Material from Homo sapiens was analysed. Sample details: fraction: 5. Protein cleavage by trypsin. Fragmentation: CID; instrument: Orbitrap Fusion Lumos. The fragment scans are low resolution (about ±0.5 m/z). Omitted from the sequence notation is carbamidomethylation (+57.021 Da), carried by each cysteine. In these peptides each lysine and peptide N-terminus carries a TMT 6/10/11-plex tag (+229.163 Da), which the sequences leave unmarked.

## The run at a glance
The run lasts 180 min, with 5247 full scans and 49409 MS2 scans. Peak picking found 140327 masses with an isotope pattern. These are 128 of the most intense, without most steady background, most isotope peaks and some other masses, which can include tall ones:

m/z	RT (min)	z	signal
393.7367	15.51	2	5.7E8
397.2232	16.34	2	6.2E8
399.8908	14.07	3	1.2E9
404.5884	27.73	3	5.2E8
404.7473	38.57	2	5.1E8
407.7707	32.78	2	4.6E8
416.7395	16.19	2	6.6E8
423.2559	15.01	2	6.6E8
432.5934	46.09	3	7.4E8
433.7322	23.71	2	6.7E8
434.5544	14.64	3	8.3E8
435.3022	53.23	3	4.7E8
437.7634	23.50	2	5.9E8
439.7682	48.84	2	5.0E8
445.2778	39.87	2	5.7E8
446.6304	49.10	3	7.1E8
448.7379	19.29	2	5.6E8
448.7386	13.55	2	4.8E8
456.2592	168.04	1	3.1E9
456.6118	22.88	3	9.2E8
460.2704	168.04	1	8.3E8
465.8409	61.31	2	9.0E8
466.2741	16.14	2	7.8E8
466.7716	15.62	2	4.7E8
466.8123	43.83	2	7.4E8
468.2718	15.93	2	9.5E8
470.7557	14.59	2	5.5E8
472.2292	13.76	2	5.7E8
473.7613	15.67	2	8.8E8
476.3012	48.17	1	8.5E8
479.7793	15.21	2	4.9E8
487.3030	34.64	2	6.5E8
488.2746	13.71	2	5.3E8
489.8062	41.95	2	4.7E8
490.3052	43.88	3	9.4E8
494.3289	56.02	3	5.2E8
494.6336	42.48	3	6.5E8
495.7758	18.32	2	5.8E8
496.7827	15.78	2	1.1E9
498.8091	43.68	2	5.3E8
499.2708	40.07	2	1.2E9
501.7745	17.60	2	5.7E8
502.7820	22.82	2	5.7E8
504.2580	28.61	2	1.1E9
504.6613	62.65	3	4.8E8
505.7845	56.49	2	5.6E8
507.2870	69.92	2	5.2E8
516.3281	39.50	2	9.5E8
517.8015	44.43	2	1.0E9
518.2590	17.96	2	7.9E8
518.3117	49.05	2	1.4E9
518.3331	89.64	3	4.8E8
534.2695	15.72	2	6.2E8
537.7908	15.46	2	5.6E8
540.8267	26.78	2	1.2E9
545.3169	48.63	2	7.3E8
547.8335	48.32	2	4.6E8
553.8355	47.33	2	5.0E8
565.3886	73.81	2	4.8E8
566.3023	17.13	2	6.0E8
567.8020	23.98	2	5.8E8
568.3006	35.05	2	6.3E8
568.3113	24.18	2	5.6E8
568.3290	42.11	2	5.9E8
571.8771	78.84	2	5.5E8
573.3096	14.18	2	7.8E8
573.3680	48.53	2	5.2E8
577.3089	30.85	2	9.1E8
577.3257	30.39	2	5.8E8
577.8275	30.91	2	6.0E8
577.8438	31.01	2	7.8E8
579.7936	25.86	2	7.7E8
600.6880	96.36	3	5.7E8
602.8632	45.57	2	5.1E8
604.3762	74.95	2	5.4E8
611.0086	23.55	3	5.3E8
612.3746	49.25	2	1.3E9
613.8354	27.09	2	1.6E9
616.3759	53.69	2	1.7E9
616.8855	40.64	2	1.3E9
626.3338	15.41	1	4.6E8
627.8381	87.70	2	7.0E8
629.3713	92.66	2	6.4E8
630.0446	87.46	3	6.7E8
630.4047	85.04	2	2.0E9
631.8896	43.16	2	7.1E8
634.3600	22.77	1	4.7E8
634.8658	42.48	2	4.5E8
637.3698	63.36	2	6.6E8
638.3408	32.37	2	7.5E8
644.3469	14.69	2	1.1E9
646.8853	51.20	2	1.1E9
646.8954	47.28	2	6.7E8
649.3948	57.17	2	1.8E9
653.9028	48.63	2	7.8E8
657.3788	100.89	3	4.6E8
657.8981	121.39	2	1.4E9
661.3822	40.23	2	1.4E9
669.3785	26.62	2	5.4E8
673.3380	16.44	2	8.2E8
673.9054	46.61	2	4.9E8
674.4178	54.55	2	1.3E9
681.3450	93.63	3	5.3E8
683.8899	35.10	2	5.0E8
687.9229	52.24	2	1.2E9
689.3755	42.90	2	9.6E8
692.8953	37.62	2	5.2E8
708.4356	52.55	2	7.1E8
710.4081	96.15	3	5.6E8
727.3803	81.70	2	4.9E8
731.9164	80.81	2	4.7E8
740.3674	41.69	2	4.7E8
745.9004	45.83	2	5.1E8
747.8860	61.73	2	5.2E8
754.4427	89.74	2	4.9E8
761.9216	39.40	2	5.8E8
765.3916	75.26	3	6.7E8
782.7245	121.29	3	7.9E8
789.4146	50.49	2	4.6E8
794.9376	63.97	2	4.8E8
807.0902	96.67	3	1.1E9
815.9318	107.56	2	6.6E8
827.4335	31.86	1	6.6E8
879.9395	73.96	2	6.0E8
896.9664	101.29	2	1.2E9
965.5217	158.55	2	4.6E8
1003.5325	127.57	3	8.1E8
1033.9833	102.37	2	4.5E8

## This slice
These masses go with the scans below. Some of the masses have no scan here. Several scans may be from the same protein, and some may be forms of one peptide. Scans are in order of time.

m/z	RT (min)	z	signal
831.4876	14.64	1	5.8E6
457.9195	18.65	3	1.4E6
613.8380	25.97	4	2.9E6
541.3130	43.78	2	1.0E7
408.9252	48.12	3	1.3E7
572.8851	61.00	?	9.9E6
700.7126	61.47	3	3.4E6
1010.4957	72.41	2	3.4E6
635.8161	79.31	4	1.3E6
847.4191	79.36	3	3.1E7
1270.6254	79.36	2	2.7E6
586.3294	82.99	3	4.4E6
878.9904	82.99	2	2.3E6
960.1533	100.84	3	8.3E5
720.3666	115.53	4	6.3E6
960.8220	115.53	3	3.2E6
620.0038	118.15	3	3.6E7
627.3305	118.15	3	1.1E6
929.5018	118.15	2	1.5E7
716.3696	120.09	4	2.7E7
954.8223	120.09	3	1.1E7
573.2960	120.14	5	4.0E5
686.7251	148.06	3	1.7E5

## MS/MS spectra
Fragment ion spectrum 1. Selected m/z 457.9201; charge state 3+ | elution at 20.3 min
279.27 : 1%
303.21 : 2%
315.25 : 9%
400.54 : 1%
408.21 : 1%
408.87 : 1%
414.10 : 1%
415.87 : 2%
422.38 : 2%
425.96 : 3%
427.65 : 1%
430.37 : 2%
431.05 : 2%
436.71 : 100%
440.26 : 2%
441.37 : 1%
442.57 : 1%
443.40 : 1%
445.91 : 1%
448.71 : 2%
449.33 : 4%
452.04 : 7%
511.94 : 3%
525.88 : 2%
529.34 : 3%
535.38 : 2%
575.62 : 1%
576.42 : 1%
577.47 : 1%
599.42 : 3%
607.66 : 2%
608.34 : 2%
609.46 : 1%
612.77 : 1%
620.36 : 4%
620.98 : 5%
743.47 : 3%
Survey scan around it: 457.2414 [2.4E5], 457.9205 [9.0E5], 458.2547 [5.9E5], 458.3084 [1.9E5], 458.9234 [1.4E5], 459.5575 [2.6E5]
First choice: no reliable match

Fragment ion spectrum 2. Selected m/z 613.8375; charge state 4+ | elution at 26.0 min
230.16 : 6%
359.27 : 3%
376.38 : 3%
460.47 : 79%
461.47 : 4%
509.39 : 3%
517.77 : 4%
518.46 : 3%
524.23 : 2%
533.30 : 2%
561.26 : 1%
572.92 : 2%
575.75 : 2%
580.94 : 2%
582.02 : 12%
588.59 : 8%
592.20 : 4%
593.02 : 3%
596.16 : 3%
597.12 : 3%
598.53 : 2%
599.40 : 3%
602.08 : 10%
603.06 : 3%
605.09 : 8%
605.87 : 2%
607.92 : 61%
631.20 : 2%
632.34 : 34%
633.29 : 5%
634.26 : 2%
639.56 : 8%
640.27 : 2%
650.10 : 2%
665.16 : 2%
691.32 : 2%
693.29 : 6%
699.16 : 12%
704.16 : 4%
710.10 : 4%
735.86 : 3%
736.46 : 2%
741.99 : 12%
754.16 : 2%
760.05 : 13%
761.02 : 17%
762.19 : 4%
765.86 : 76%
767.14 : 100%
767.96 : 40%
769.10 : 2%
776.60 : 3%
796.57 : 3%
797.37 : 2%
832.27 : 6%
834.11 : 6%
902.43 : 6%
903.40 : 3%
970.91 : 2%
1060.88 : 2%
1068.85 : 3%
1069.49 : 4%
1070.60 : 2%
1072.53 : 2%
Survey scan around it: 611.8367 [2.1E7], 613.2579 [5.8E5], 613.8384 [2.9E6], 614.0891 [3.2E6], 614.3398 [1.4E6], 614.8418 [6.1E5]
First choice: ETGDGKENEDGKEK (prob. 98%)
From: High mobility group nucleosome-binding domain-containing protein 5 (HMGN5, P82970)
What each peak is: 376.38 y(1); 460.47 y(4)++ or b(2); 517.77 y(5)++; 588.59 b(7)++; 602.08 y(10)-H2O+++ or y(10)-NH3+++; 607.92 y(10)+++; 632.34 b(4); 633.29 b(4) isotope; 639.56 y(7)++; 699.16 y(13)+++; 704.16 y(8)++; 710.10 b(9)++; 767.14 b(10)++

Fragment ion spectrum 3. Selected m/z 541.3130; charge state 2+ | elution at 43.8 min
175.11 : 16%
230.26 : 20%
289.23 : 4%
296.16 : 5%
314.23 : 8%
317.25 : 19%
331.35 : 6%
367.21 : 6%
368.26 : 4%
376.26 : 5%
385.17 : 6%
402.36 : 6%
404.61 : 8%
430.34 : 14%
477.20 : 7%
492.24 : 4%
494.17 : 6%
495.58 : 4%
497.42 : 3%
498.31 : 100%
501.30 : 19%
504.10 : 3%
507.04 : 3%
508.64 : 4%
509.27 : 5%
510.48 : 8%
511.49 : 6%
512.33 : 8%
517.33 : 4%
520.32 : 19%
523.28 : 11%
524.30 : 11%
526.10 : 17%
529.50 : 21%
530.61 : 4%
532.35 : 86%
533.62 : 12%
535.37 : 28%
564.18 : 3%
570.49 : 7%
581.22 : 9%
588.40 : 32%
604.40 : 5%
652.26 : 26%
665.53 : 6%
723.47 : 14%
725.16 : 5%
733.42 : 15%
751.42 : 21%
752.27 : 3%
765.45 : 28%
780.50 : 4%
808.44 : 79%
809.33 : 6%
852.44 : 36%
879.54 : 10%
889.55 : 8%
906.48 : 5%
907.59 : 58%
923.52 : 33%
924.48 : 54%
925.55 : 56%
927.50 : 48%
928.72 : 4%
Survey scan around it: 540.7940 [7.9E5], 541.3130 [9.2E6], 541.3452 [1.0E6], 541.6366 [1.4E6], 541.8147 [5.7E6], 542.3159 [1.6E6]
First choice: SLASYGVR (prob. 99%)
From: Sharpin (SHARPIN, Q9H0F6)
What each peak is: 175.11 y(1); 289.23 a(1); 314.23 y(3)-NH3; 317.25 b(1); 331.35 y(3); 402.36 a(2); 430.34 b(2); 477.20 y(4)-NH3; 501.30 b(3); 532.35 precursor-H2O++; 570.49 b(4)-H2O; 581.22 y(5); 588.40 b(4); 652.26 y(6); 723.47 a(5); 733.42 b(5)-H2O; 751.42 b(5); 752.27 b(5) isotope; 765.45 y(7); 780.50 a(6); 808.44 b(6); 809.33 b(6) isotope; 879.54 a(7); 889.55 b(7)-H2O; 907.59 b(7)

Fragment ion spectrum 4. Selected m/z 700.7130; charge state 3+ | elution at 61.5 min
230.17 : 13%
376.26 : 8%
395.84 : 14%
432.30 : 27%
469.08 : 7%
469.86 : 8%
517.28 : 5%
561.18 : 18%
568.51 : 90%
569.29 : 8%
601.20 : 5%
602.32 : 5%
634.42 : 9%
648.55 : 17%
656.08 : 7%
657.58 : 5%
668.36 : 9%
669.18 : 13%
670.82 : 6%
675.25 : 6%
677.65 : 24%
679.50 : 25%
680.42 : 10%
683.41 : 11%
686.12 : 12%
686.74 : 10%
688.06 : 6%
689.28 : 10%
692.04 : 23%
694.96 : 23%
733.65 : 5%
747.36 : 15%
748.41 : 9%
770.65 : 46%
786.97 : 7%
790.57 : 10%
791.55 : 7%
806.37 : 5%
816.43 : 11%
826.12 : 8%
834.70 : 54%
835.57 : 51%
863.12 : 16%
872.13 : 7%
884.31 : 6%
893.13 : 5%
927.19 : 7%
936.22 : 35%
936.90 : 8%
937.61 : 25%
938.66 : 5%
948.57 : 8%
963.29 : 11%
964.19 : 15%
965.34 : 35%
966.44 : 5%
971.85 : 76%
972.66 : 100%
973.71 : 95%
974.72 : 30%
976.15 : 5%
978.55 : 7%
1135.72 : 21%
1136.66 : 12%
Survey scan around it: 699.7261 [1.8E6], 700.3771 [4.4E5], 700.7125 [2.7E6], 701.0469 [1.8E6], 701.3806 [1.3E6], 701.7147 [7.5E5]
First choice: SDEGESMPTFGKK (prob. 99%)
From: Cell surface hyaluronidase CEMIP2 (CEMIP2, Q9UHN6)
What each peak is: 376.26 y(1); 395.84 y(3)++; 432.30 b(2); 561.18 b(3); 568.51 y(6)++; 656.08 b(10)++; 675.25 b(11)-H2O++; 677.65 y(8)++; 694.96 precursor-H2O+++; 747.36 b(5); 748.41 b(5) isotope; 770.65 y(10)++; 790.57 y(3); 816.43 b(6)-H2O; 826.12 y(11)-H2O++; 834.70 y(11)++; 863.12 b(12)++; 937.61 y(4); 938.66 y(4) isotope; 965.34 b(7); 966.44 b(7) isotope; 1135.72 y(6); 1136.66 y(6) isotope

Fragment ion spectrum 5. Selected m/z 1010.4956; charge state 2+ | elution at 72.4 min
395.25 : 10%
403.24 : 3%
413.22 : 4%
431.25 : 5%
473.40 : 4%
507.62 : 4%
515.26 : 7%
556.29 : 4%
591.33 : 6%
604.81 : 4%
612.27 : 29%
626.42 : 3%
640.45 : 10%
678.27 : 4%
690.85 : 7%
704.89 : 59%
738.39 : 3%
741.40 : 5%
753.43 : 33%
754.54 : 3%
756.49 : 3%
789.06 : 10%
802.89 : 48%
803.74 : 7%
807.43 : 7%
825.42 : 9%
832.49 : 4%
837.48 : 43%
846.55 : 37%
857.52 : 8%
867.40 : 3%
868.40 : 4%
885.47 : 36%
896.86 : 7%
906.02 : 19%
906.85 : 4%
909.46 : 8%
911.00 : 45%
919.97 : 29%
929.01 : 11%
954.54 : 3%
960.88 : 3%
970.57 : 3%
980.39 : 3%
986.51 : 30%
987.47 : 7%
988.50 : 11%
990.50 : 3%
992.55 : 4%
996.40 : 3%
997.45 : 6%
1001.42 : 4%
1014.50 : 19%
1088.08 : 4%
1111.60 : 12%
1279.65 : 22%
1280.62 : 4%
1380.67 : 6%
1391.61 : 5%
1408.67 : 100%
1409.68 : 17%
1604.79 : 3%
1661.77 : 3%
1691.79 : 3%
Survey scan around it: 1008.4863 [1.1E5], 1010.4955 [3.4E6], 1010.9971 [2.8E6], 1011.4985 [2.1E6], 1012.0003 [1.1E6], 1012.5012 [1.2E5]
First choice: ERPGSEEPPAEPVSFY (prob. 98%)
From: Aminopeptidase B (RNPEP, Q9H4A4)
What each peak is: 556.29 b(8)++; 612.27 y(5); 640.45 b(10)++; 704.89 b(11)++; 738.39 b(5)-H2O; 741.40 y(6); 753.43 b(12)++; 756.49 b(5); 802.89 b(13)++; 846.55 b(14)++; 857.52 a(6); 867.40 b(6)-H2O; 868.40 b(6)-NH3; 885.47 b(6); 909.46 y(8); 911.00 b(15)-H2O++; 919.97 b(15)++; 986.51 a(7); 988.50 y(9)-H2O; 996.40 b(7)-H2O; 997.45 b(7)-NH3; 1014.50 b(7); 1111.60 b(8); 1279.65 b(10); 1280.62 b(10) isotope; 1380.67 a(11); 1408.67 y(13); 1409.68 y(13) isotope; 1604.79 b(13); 1661.77 y(15); 1691.79 b(14)

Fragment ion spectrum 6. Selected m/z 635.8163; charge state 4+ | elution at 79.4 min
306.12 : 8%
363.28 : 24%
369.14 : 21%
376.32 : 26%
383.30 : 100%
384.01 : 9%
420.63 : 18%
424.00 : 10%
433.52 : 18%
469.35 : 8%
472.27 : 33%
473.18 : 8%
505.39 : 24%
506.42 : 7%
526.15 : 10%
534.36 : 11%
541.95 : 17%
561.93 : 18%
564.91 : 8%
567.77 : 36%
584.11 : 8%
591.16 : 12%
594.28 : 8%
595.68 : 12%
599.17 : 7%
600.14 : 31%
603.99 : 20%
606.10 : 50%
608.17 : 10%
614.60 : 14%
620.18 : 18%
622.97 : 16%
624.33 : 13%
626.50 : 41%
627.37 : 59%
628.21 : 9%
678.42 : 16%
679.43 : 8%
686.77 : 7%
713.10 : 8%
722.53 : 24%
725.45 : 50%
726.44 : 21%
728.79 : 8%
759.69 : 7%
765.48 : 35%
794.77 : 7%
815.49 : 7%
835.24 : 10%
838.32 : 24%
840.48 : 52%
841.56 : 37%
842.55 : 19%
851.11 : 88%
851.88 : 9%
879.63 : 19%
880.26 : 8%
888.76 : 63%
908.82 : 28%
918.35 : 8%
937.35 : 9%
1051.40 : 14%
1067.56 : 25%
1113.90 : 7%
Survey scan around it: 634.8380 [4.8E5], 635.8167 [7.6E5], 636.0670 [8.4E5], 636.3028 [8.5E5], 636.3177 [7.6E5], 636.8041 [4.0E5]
First choice: IEPGVDPDDTYNETPYEK (prob. 99%)
From: Aminopeptidase B (RNPEP, Q9H4A4)
What each peak is: 376.32 y(1); 383.30 y(4)++; 472.27 b(2); 473.18 b(2) isotope; 505.39 y(2); 506.42 y(2) isotope; 626.50 b(4); 678.42 y(9)-H2O++; 725.45 b(5); 726.44 b(5) isotope; 765.48 y(4); 840.48 b(6); 851.11 y(12)++; 879.63 b(14)-H2O++; 888.76 b(14)++

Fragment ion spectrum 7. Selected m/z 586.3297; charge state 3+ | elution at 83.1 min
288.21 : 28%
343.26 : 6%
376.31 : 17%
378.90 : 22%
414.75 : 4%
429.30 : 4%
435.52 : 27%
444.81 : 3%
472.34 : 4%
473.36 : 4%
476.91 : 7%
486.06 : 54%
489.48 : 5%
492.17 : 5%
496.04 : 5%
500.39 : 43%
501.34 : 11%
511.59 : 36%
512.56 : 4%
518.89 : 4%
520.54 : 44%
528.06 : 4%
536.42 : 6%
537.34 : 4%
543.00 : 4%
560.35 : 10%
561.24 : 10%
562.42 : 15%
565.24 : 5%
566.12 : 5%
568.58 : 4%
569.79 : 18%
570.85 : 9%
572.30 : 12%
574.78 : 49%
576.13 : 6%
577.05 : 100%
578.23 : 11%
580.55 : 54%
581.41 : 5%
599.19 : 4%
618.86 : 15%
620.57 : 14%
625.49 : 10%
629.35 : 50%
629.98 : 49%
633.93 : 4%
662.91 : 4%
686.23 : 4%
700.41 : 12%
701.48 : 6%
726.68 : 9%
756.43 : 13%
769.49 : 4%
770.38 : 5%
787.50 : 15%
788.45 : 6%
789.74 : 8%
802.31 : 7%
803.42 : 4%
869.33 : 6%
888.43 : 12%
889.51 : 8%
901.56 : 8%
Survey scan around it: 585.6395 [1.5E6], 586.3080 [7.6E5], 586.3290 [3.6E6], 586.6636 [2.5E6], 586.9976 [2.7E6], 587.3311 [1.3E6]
First choice: AGAQQALTSLSPDLR (prob. 99%)
From: Xylulose kinase (XYLB, O75191)
What each peak is: 288.21 y(2); 378.90 b(6)++; 429.30 b(3); 435.52 b(7)++; 444.81 y(8)++; 486.06 b(8)++; 500.39 y(4); 520.54 b(9)-H2O++; 577.05 b(10)-H2O++; 580.55 precursor-H2O+++; 620.57 b(11)-H2O++; 629.35 b(11)++; 700.41 y(6); 701.48 y(6) isotope; 756.43 b(6); 787.50 y(7); 788.45 y(7) isotope; 888.43 y(8); 889.51 y(8) isotope

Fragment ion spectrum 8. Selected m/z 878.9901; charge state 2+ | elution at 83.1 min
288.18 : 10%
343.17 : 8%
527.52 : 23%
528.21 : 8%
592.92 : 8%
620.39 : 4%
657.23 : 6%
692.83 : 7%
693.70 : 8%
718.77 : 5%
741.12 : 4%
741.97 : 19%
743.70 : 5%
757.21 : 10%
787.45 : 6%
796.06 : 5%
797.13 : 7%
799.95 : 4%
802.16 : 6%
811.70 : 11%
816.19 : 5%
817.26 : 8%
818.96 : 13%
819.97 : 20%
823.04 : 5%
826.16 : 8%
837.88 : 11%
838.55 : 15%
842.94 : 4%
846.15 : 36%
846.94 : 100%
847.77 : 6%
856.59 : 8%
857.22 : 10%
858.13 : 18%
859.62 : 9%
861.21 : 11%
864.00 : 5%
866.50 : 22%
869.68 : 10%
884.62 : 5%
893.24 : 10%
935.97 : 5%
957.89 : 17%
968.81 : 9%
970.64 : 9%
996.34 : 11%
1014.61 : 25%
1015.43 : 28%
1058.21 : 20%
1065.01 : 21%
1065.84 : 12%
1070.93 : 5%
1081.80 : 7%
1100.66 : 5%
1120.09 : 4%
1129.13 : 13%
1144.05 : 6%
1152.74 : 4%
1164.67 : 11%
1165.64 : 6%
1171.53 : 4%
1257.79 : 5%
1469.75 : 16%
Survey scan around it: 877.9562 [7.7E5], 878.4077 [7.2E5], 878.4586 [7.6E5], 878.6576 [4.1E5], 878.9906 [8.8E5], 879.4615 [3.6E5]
First choice: AGAQQALTSLSPDLR (prob. 90%)
From: Xylulose kinase (XYLB, O75191)
What each peak is: 288.18 y(2); 787.45 y(7); 970.64 b(8); 1152.74 b(10)-H2O; 1257.79 b(11); 1469.75 b(13)

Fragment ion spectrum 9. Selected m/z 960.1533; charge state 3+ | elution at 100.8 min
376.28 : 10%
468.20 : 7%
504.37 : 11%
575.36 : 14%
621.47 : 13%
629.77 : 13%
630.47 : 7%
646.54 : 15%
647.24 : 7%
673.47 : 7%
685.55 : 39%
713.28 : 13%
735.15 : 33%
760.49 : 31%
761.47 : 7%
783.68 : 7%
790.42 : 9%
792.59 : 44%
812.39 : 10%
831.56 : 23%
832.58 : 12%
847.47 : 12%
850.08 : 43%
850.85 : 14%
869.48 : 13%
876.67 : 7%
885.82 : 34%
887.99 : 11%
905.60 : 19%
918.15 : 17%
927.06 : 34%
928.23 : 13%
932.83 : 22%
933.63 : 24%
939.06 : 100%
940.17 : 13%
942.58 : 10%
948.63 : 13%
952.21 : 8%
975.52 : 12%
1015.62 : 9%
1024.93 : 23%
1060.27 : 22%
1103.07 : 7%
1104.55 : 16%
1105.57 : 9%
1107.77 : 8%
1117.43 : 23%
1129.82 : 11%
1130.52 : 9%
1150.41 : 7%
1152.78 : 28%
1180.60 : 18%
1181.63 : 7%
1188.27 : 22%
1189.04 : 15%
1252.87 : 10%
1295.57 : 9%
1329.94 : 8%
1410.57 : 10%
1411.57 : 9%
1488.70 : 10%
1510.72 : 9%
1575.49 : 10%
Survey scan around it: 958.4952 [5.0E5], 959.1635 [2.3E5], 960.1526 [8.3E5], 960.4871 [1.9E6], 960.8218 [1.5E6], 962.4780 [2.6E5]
First choice: ILQEYVEHQVDDAMM(ox)ANAAQK (prob. 70%); alternatively ILQEYVEHQVDDAM(ox)MANAAQK (prob. 25%)
From: Asparagine synthetase [glutamine-hydrolyzing] (ASNS, P08243)
What each peak is, taking the likeliest candidate: 376.28 y(1); 504.37 y(2); 575.36 y(3); 621.47 b(8)++; 646.54 y(4); 685.55 b(9)++; 735.15 b(10)++; 760.49 y(5); 761.47 y(5) isotope; 792.59 b(11)++; 831.56 y(6); 832.58 y(6) isotope; 850.08 b(12)++; 885.82 b(13)++; 887.99 y(14)++; 975.52 b(6); 1015.62 b(15)-H2O++; 1024.93 b(15)++; 1060.27 b(16)++; 1104.55 b(7); 1105.57 b(7) isotope; 1117.43 b(17)++; 1152.78 b(18)++; 1180.60 y(9); 1181.63 y(9) isotope; 1188.27 b(19)++; 1295.57 y(10); 1410.57 y(11); 1411.57 y(11) isotope

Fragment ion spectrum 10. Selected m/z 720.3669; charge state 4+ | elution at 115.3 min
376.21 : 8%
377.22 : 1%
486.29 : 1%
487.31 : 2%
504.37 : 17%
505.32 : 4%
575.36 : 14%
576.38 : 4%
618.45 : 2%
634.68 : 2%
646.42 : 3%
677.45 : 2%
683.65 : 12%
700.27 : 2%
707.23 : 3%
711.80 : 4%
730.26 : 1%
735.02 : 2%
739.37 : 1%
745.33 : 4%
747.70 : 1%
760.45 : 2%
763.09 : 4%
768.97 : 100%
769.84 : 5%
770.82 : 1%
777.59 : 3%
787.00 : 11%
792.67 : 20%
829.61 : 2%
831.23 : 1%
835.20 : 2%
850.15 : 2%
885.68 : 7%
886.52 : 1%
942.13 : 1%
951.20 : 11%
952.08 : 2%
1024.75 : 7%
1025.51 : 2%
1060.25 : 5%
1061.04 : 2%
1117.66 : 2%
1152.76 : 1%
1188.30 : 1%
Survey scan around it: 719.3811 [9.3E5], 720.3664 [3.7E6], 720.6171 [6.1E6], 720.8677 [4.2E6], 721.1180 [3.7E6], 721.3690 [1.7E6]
First choice: ILQEYVEHQVDDAMM(ox)ANAAQK (prob. 70%); alternatively ILQEYVEHQVDDAM(ox)MANAAQK (prob. 30%)
From: Asparagine synthetase [glutamine-hydrolyzing] (ASNS, P08243)
What each peak is, taking the likeliest candidate: 376.21 y(1); 377.22 y(1) isotope; 504.37 y(2); 505.32 y(2) isotope; 575.36 y(3); 576.38 y(3) isotope; 646.42 y(4); 735.02 b(10)++; 768.97 b(18)+++; 792.67 b(11)++; 850.15 b(12)++; 885.68 b(13)++; 951.20 b(14)++; 1024.75 b(15)++; 1060.25 b(16)++

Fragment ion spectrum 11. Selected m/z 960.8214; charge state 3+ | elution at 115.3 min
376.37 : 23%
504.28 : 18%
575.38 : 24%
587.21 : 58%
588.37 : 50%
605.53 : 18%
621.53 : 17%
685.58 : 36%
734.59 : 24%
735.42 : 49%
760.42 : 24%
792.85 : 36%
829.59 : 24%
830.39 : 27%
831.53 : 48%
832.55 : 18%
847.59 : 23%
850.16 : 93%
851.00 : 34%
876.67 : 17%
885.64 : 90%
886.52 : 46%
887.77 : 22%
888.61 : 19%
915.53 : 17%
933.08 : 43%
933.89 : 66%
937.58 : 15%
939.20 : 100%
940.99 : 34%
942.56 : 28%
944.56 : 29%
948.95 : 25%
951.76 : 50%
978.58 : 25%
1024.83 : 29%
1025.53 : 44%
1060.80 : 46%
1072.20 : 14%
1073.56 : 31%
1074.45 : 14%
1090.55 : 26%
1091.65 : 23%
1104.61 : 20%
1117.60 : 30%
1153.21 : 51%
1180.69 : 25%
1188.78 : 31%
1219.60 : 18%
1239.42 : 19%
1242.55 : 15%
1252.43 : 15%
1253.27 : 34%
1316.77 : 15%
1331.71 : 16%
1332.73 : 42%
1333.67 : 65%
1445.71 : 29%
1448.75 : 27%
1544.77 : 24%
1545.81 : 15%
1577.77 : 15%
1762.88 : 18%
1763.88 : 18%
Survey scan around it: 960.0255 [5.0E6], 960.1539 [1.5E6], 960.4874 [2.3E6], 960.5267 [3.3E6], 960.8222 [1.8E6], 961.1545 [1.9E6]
First choice: ILQEYVEHQ(deam)VDDAMM(ox)ANAAQK via the M+1 peak (prob. 85%)
From: Asparagine synthetase [glutamine-hydrolyzing] (ASNS, P08243)
What each peak is: 376.37 y(1); 504.28 y(2); 575.38 y(3); 621.53 b(8)++; 735.42 b(10)++; 760.42 y(5); 792.85 b(11)++; 831.53 y(6); 832.55 y(6) isotope; 850.16 b(12)++; 876.67 b(5); 942.56 b(14)-H2O++; 951.76 b(14)++; 978.58 y(7); 1024.83 b(15)++; 1060.80 b(16)++; 1104.61 b(7); 1117.60 b(17)++; 1153.21 b(18)++; 1180.69 y(9); 1188.78 b(19)++; 1252.43 b(20)++

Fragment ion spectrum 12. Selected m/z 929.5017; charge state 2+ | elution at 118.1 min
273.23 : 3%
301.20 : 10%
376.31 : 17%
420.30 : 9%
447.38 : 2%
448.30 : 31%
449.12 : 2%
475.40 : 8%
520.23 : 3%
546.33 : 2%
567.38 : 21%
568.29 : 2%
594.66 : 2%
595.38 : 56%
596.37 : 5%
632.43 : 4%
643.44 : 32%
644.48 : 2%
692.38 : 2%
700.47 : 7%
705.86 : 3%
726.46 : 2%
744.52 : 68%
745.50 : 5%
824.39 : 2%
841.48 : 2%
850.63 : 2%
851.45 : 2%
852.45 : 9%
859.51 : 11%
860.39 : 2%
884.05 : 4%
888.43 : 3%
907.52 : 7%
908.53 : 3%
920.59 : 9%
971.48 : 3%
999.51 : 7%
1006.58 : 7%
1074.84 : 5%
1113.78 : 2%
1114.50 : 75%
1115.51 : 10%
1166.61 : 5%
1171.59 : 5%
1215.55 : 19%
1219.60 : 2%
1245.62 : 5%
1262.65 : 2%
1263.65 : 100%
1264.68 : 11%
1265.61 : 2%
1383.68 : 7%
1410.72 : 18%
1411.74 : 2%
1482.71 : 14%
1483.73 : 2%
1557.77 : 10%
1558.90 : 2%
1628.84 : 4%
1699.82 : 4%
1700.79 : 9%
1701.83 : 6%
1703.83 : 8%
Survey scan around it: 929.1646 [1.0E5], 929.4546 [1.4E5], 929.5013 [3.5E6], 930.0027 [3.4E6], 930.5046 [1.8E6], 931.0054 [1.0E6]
First choice: AFFPCFDTPAVK (prob. 99%)
From: Aminopeptidase B (RNPEP, Q9H4A4)
What each peak is: 273.23 a(1); 301.20 b(1); 376.31 y(1); 420.30 a(2); 448.30 b(2); 449.12 b(2) isotope; 475.40 y(2); 546.33 y(3); 567.38 a(3); 595.38 b(3); 596.37 b(3) isotope; 632.43 y(9)++; 643.44 y(4); 644.48 y(4) isotope; 692.38 b(4); 705.86 y(10)++; 726.46 y(5)-H2O; 744.52 y(5); 745.50 y(5) isotope; 824.39 a(5); 841.48 y(6)-H2O; 852.45 b(5); 859.51 y(6); 860.39 y(6) isotope; 920.59 precursor-H2O++; 971.48 a(6); 999.51 b(6); 1006.58 y(7); 1114.50 b(7); 1115.51 b(7) isotope; 1166.61 y(8); 1215.55 b(8); 1245.62 y(9)-H2O; 1263.65 y(9); 1264.68 y(9) isotope; 1383.68 b(10); 1410.72 y(10); 1411.74 y(10) isotope; 1482.71 b(11); 1483.73 b(11) isotope; 1557.77 y(11); 1558.90 y(11) isotope

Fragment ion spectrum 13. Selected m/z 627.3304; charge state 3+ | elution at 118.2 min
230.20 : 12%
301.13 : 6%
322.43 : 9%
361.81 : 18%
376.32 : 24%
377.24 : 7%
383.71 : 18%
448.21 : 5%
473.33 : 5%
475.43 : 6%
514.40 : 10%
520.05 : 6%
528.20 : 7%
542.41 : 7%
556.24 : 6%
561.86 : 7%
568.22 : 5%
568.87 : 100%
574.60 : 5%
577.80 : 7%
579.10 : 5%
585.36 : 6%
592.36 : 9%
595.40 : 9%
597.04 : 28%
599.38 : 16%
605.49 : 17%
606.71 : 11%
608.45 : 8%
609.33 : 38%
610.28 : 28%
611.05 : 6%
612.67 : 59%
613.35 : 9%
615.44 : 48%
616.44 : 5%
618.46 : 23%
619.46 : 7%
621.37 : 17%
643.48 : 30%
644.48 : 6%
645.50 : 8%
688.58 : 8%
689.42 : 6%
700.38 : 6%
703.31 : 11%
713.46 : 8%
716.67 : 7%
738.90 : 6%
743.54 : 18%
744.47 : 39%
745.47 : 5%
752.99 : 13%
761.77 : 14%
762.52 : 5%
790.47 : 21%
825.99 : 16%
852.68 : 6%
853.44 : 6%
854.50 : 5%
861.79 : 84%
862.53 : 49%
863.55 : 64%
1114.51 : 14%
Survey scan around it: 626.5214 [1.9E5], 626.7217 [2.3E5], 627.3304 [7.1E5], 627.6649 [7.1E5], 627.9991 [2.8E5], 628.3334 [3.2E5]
Relative to scan 12, the neutral mass is about 21.98 Da heavier. Shared peaks include scan 12's b(1), b(2), b(3), y(1), y(2), y(4) and y(5).
First choice: AFFPCFDTPAVK plus a sodium ion in place of a proton (+21.982 Da), site not determined (prob. 90%)
From: Aminopeptidase B (RNPEP, Q9H4A4)
What each peak is: 301.13 b(1); 322.43 y(4)++; 376.32 y(1); 377.24 y(1) isotope; 448.21 b(2); 475.43 y(2); 568.87 b(7)++; 595.40 b(3); 621.37 precursor-H2O+++; 643.48 y(4); 644.48 y(4) isotope; 703.31 b(10)++; 744.47 y(5); 745.47 y(5) isotope; 752.99 b(11)++; 790.47 y(11)++

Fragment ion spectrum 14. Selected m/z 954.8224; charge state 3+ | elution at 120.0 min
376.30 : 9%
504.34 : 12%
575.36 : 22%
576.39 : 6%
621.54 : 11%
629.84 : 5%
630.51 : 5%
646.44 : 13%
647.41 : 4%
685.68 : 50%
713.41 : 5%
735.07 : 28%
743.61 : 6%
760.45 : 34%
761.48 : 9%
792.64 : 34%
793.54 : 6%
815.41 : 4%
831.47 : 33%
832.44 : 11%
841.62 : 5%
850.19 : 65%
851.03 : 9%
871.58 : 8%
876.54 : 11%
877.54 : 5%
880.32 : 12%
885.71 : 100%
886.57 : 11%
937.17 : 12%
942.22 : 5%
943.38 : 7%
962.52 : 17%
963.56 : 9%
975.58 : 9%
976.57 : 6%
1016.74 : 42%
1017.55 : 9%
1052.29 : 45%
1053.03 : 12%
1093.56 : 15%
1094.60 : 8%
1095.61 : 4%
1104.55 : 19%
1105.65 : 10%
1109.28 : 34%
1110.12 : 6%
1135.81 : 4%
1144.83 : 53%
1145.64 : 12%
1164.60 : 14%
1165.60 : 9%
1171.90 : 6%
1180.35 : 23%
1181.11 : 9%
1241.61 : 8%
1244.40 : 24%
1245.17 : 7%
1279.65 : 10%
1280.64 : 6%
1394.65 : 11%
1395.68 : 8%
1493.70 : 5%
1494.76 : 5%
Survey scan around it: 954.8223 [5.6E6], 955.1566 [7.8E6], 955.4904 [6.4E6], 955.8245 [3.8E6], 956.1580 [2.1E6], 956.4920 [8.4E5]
First choice: ILQEYVEHQVDDAMMANAAQK (prob. 99%)
From: Asparagine synthetase [glutamine-hydrolyzing] (ASNS, P08243)
What each peak is: 376.30 y(1); 504.34 y(2); 575.36 y(3); 576.39 y(3) isotope; 621.54 b(8)++; 646.44 y(4); 647.41 y(4) isotope; 685.68 b(9)++; 713.41 b(4); 735.07 b(10)++; 760.45 y(5); 761.48 y(5) isotope; 792.64 b(11)++; 831.47 y(6); 832.44 y(6) isotope; 850.19 b(12)++; 876.54 b(5); 877.54 b(5) isotope; 880.32 y(14)++; 885.71 b(13)++; 962.52 y(7); 963.56 y(7) isotope; 975.58 b(6); 976.57 b(6) isotope; 1016.74 b(15)++; 1052.29 b(16)++; 1093.56 y(8); 1094.60 y(8) isotope; 1104.55 b(7); 1105.65 b(7) isotope; 1109.28 b(17)++; 1144.83 b(18)++; 1164.60 y(9); 1165.60 y(9) isotope; 1180.35 b(19)++; 1241.61 b(8); 1244.40 b(20)++; 1279.65 y(10); 1280.64 y(10) isotope; 1394.65 y(11); 1395.68 y(11) isotope; 1493.70 y(12); 1494.76 y(12) isotope

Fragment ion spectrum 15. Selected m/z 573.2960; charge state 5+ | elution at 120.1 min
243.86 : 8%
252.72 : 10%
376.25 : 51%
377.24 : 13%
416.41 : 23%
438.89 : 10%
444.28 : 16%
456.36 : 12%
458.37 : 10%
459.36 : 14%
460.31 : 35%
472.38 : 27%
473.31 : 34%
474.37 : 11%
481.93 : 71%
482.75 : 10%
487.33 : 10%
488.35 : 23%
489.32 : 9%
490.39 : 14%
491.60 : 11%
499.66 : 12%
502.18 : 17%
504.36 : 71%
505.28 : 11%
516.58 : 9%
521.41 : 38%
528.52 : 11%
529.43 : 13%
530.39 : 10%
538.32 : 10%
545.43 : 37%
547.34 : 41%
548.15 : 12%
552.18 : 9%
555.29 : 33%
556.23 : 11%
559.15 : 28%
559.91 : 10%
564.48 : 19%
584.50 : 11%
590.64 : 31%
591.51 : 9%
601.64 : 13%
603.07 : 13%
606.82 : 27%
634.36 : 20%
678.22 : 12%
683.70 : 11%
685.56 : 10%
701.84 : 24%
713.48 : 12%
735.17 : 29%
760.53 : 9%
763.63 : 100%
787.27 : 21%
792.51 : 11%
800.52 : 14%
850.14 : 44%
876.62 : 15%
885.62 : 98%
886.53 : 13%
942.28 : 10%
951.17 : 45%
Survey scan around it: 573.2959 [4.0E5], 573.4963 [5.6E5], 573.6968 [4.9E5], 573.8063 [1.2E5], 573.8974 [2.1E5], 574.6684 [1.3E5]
Same neutral mass as scan 14, at another charge and at about the same time. Recurring here: scan 14's b(4), b(10)++, b(11)++, b(12)++, b(13)++, y(1), y(2) and y(5).
First choice: ILQEYVEHQVDDAMMANAAQK (prob. 99%)
From: Asparagine synthetase [glutamine-hydrolyzing] (ASNS, P08243)
What each peak is: 376.25 y(1); 377.24 y(1) isotope; 416.41 y(6)++; 456.36 b(2); 481.93 y(7)++; 487.33 y(2)-NH3; 504.36 y(2); 505.28 y(2) isotope; 547.34 y(8)++; 584.50 b(3); 713.48 b(4); 735.17 b(10)++; 760.53 y(5); 792.51 b(11)++; 850.14 b(12)++; 876.62 b(5) or b(13)-H2O++; 885.62 b(13)++; 951.17 b(14)++

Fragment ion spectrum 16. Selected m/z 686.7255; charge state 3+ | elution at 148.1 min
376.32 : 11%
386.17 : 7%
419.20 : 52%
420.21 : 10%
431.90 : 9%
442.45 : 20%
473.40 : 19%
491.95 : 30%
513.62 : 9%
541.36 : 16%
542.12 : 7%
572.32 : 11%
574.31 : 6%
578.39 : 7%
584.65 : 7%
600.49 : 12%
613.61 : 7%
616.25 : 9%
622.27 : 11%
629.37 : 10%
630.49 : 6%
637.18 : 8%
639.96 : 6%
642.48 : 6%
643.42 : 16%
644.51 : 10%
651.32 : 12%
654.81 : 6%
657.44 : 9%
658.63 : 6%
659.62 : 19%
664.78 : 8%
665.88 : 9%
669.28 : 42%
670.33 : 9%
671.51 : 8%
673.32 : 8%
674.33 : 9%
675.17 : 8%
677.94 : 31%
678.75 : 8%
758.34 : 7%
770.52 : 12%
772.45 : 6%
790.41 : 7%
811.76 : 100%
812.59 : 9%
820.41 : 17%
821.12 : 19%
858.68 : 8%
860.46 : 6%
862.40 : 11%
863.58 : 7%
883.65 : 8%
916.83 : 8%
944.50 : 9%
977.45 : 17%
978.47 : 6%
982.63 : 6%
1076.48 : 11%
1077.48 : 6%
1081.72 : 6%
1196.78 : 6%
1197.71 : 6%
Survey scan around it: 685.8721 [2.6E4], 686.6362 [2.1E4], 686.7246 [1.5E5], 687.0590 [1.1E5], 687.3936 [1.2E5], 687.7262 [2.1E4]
First choice: SAGVLLLVVDPCSVPFR (prob. 99%)
From: Cell surface hyaluronidase CEMIP2 (CEMIP2, Q9UHN6)
What each peak is: 419.20 y(3); 420.21 y(3) isotope; 431.90 y(7)++; 442.45 b(7)++; 491.95 b(8)++; 541.36 b(9)++; 629.37 a(5); 657.44 b(5); 770.52 b(6); 811.76 b(14)-H2O++; 820.41 b(14)++; 862.40 y(7); 863.58 y(7) isotope; 883.65 b(7); 977.45 y(8); 978.47 y(8) isotope; 982.63 b(8); 1076.48 y(9); 1077.48 y(9) isotope; 1081.72 b(9); 1196.78 b(10); 1197.71 b(10) isotope

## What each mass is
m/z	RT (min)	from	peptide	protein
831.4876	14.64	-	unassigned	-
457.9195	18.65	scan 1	unassigned	-
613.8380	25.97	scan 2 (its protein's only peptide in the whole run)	ETGDGKENEDGKEK	HMGN5 (rests on one peptide)
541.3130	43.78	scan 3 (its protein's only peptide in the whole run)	SLASYGVR	SHARPIN (rests on one peptide)
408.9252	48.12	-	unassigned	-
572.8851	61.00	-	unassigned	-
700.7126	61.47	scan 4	SDEGESMPTFGKK	CEMIP2
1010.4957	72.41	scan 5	ERPGSEEPPAEPVSFY	RNPEP
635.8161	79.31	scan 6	IEPGVDPDDTYNETPYEK	RNPEP
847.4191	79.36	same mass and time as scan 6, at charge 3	IEPGVDPDDTYNETPYEK	RNPEP
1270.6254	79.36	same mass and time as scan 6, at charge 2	IEPGVDPDDTYNETPYEK	RNPEP
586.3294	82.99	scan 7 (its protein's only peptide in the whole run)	AGAQQALTSLSPDLR	XYLB (rests on one peptide)
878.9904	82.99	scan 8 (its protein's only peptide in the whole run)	AGAQQALTSLSPDLR	XYLB (rests on one peptide)
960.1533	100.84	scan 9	ILQEYVEHQVDDAMM(ox)ANAAQK (site uncertain)	ASNS
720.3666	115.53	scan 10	ILQEYVEHQVDDAMM(ox)ANAAQK (site uncertain)	ASNS
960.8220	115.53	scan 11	ILQEYVEHQ(deam)VDDAMM(ox)ANAAQK via the M+1 peak	ASNS
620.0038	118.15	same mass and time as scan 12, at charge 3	AFFPCFDTPAVK	RNPEP
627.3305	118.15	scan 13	AFFPCFDTPAVK with a sodium ion in place of a proton (+21.982 Da) (unlocalised)	RNPEP
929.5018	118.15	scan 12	AFFPCFDTPAVK	RNPEP
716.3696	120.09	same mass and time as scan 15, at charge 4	ILQEYVEHQVDDAMMANAAQK	ASNS
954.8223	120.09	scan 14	ILQEYVEHQVDDAMMANAAQK	ASNS
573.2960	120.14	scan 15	ILQEYVEHQVDDAMMANAAQK	ASNS
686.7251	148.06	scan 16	SAGVLLLVVDPCSVPFR	CEMIP2

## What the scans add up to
- Scans 4 and 16: 2 peptides of Cell surface hyaluronidase CEMIP2 (CEMIP2, Q9UHN6). These scans cover residues 208-220 and 1242-1258 of its 1383 residues.
- Scans 5, 6, 12 and 13: 3 peptides of Aminopeptidase B (RNPEP, Q9H4A4). These scans cover residues 96-111, 177-188 and 399-416 of its 650 residues.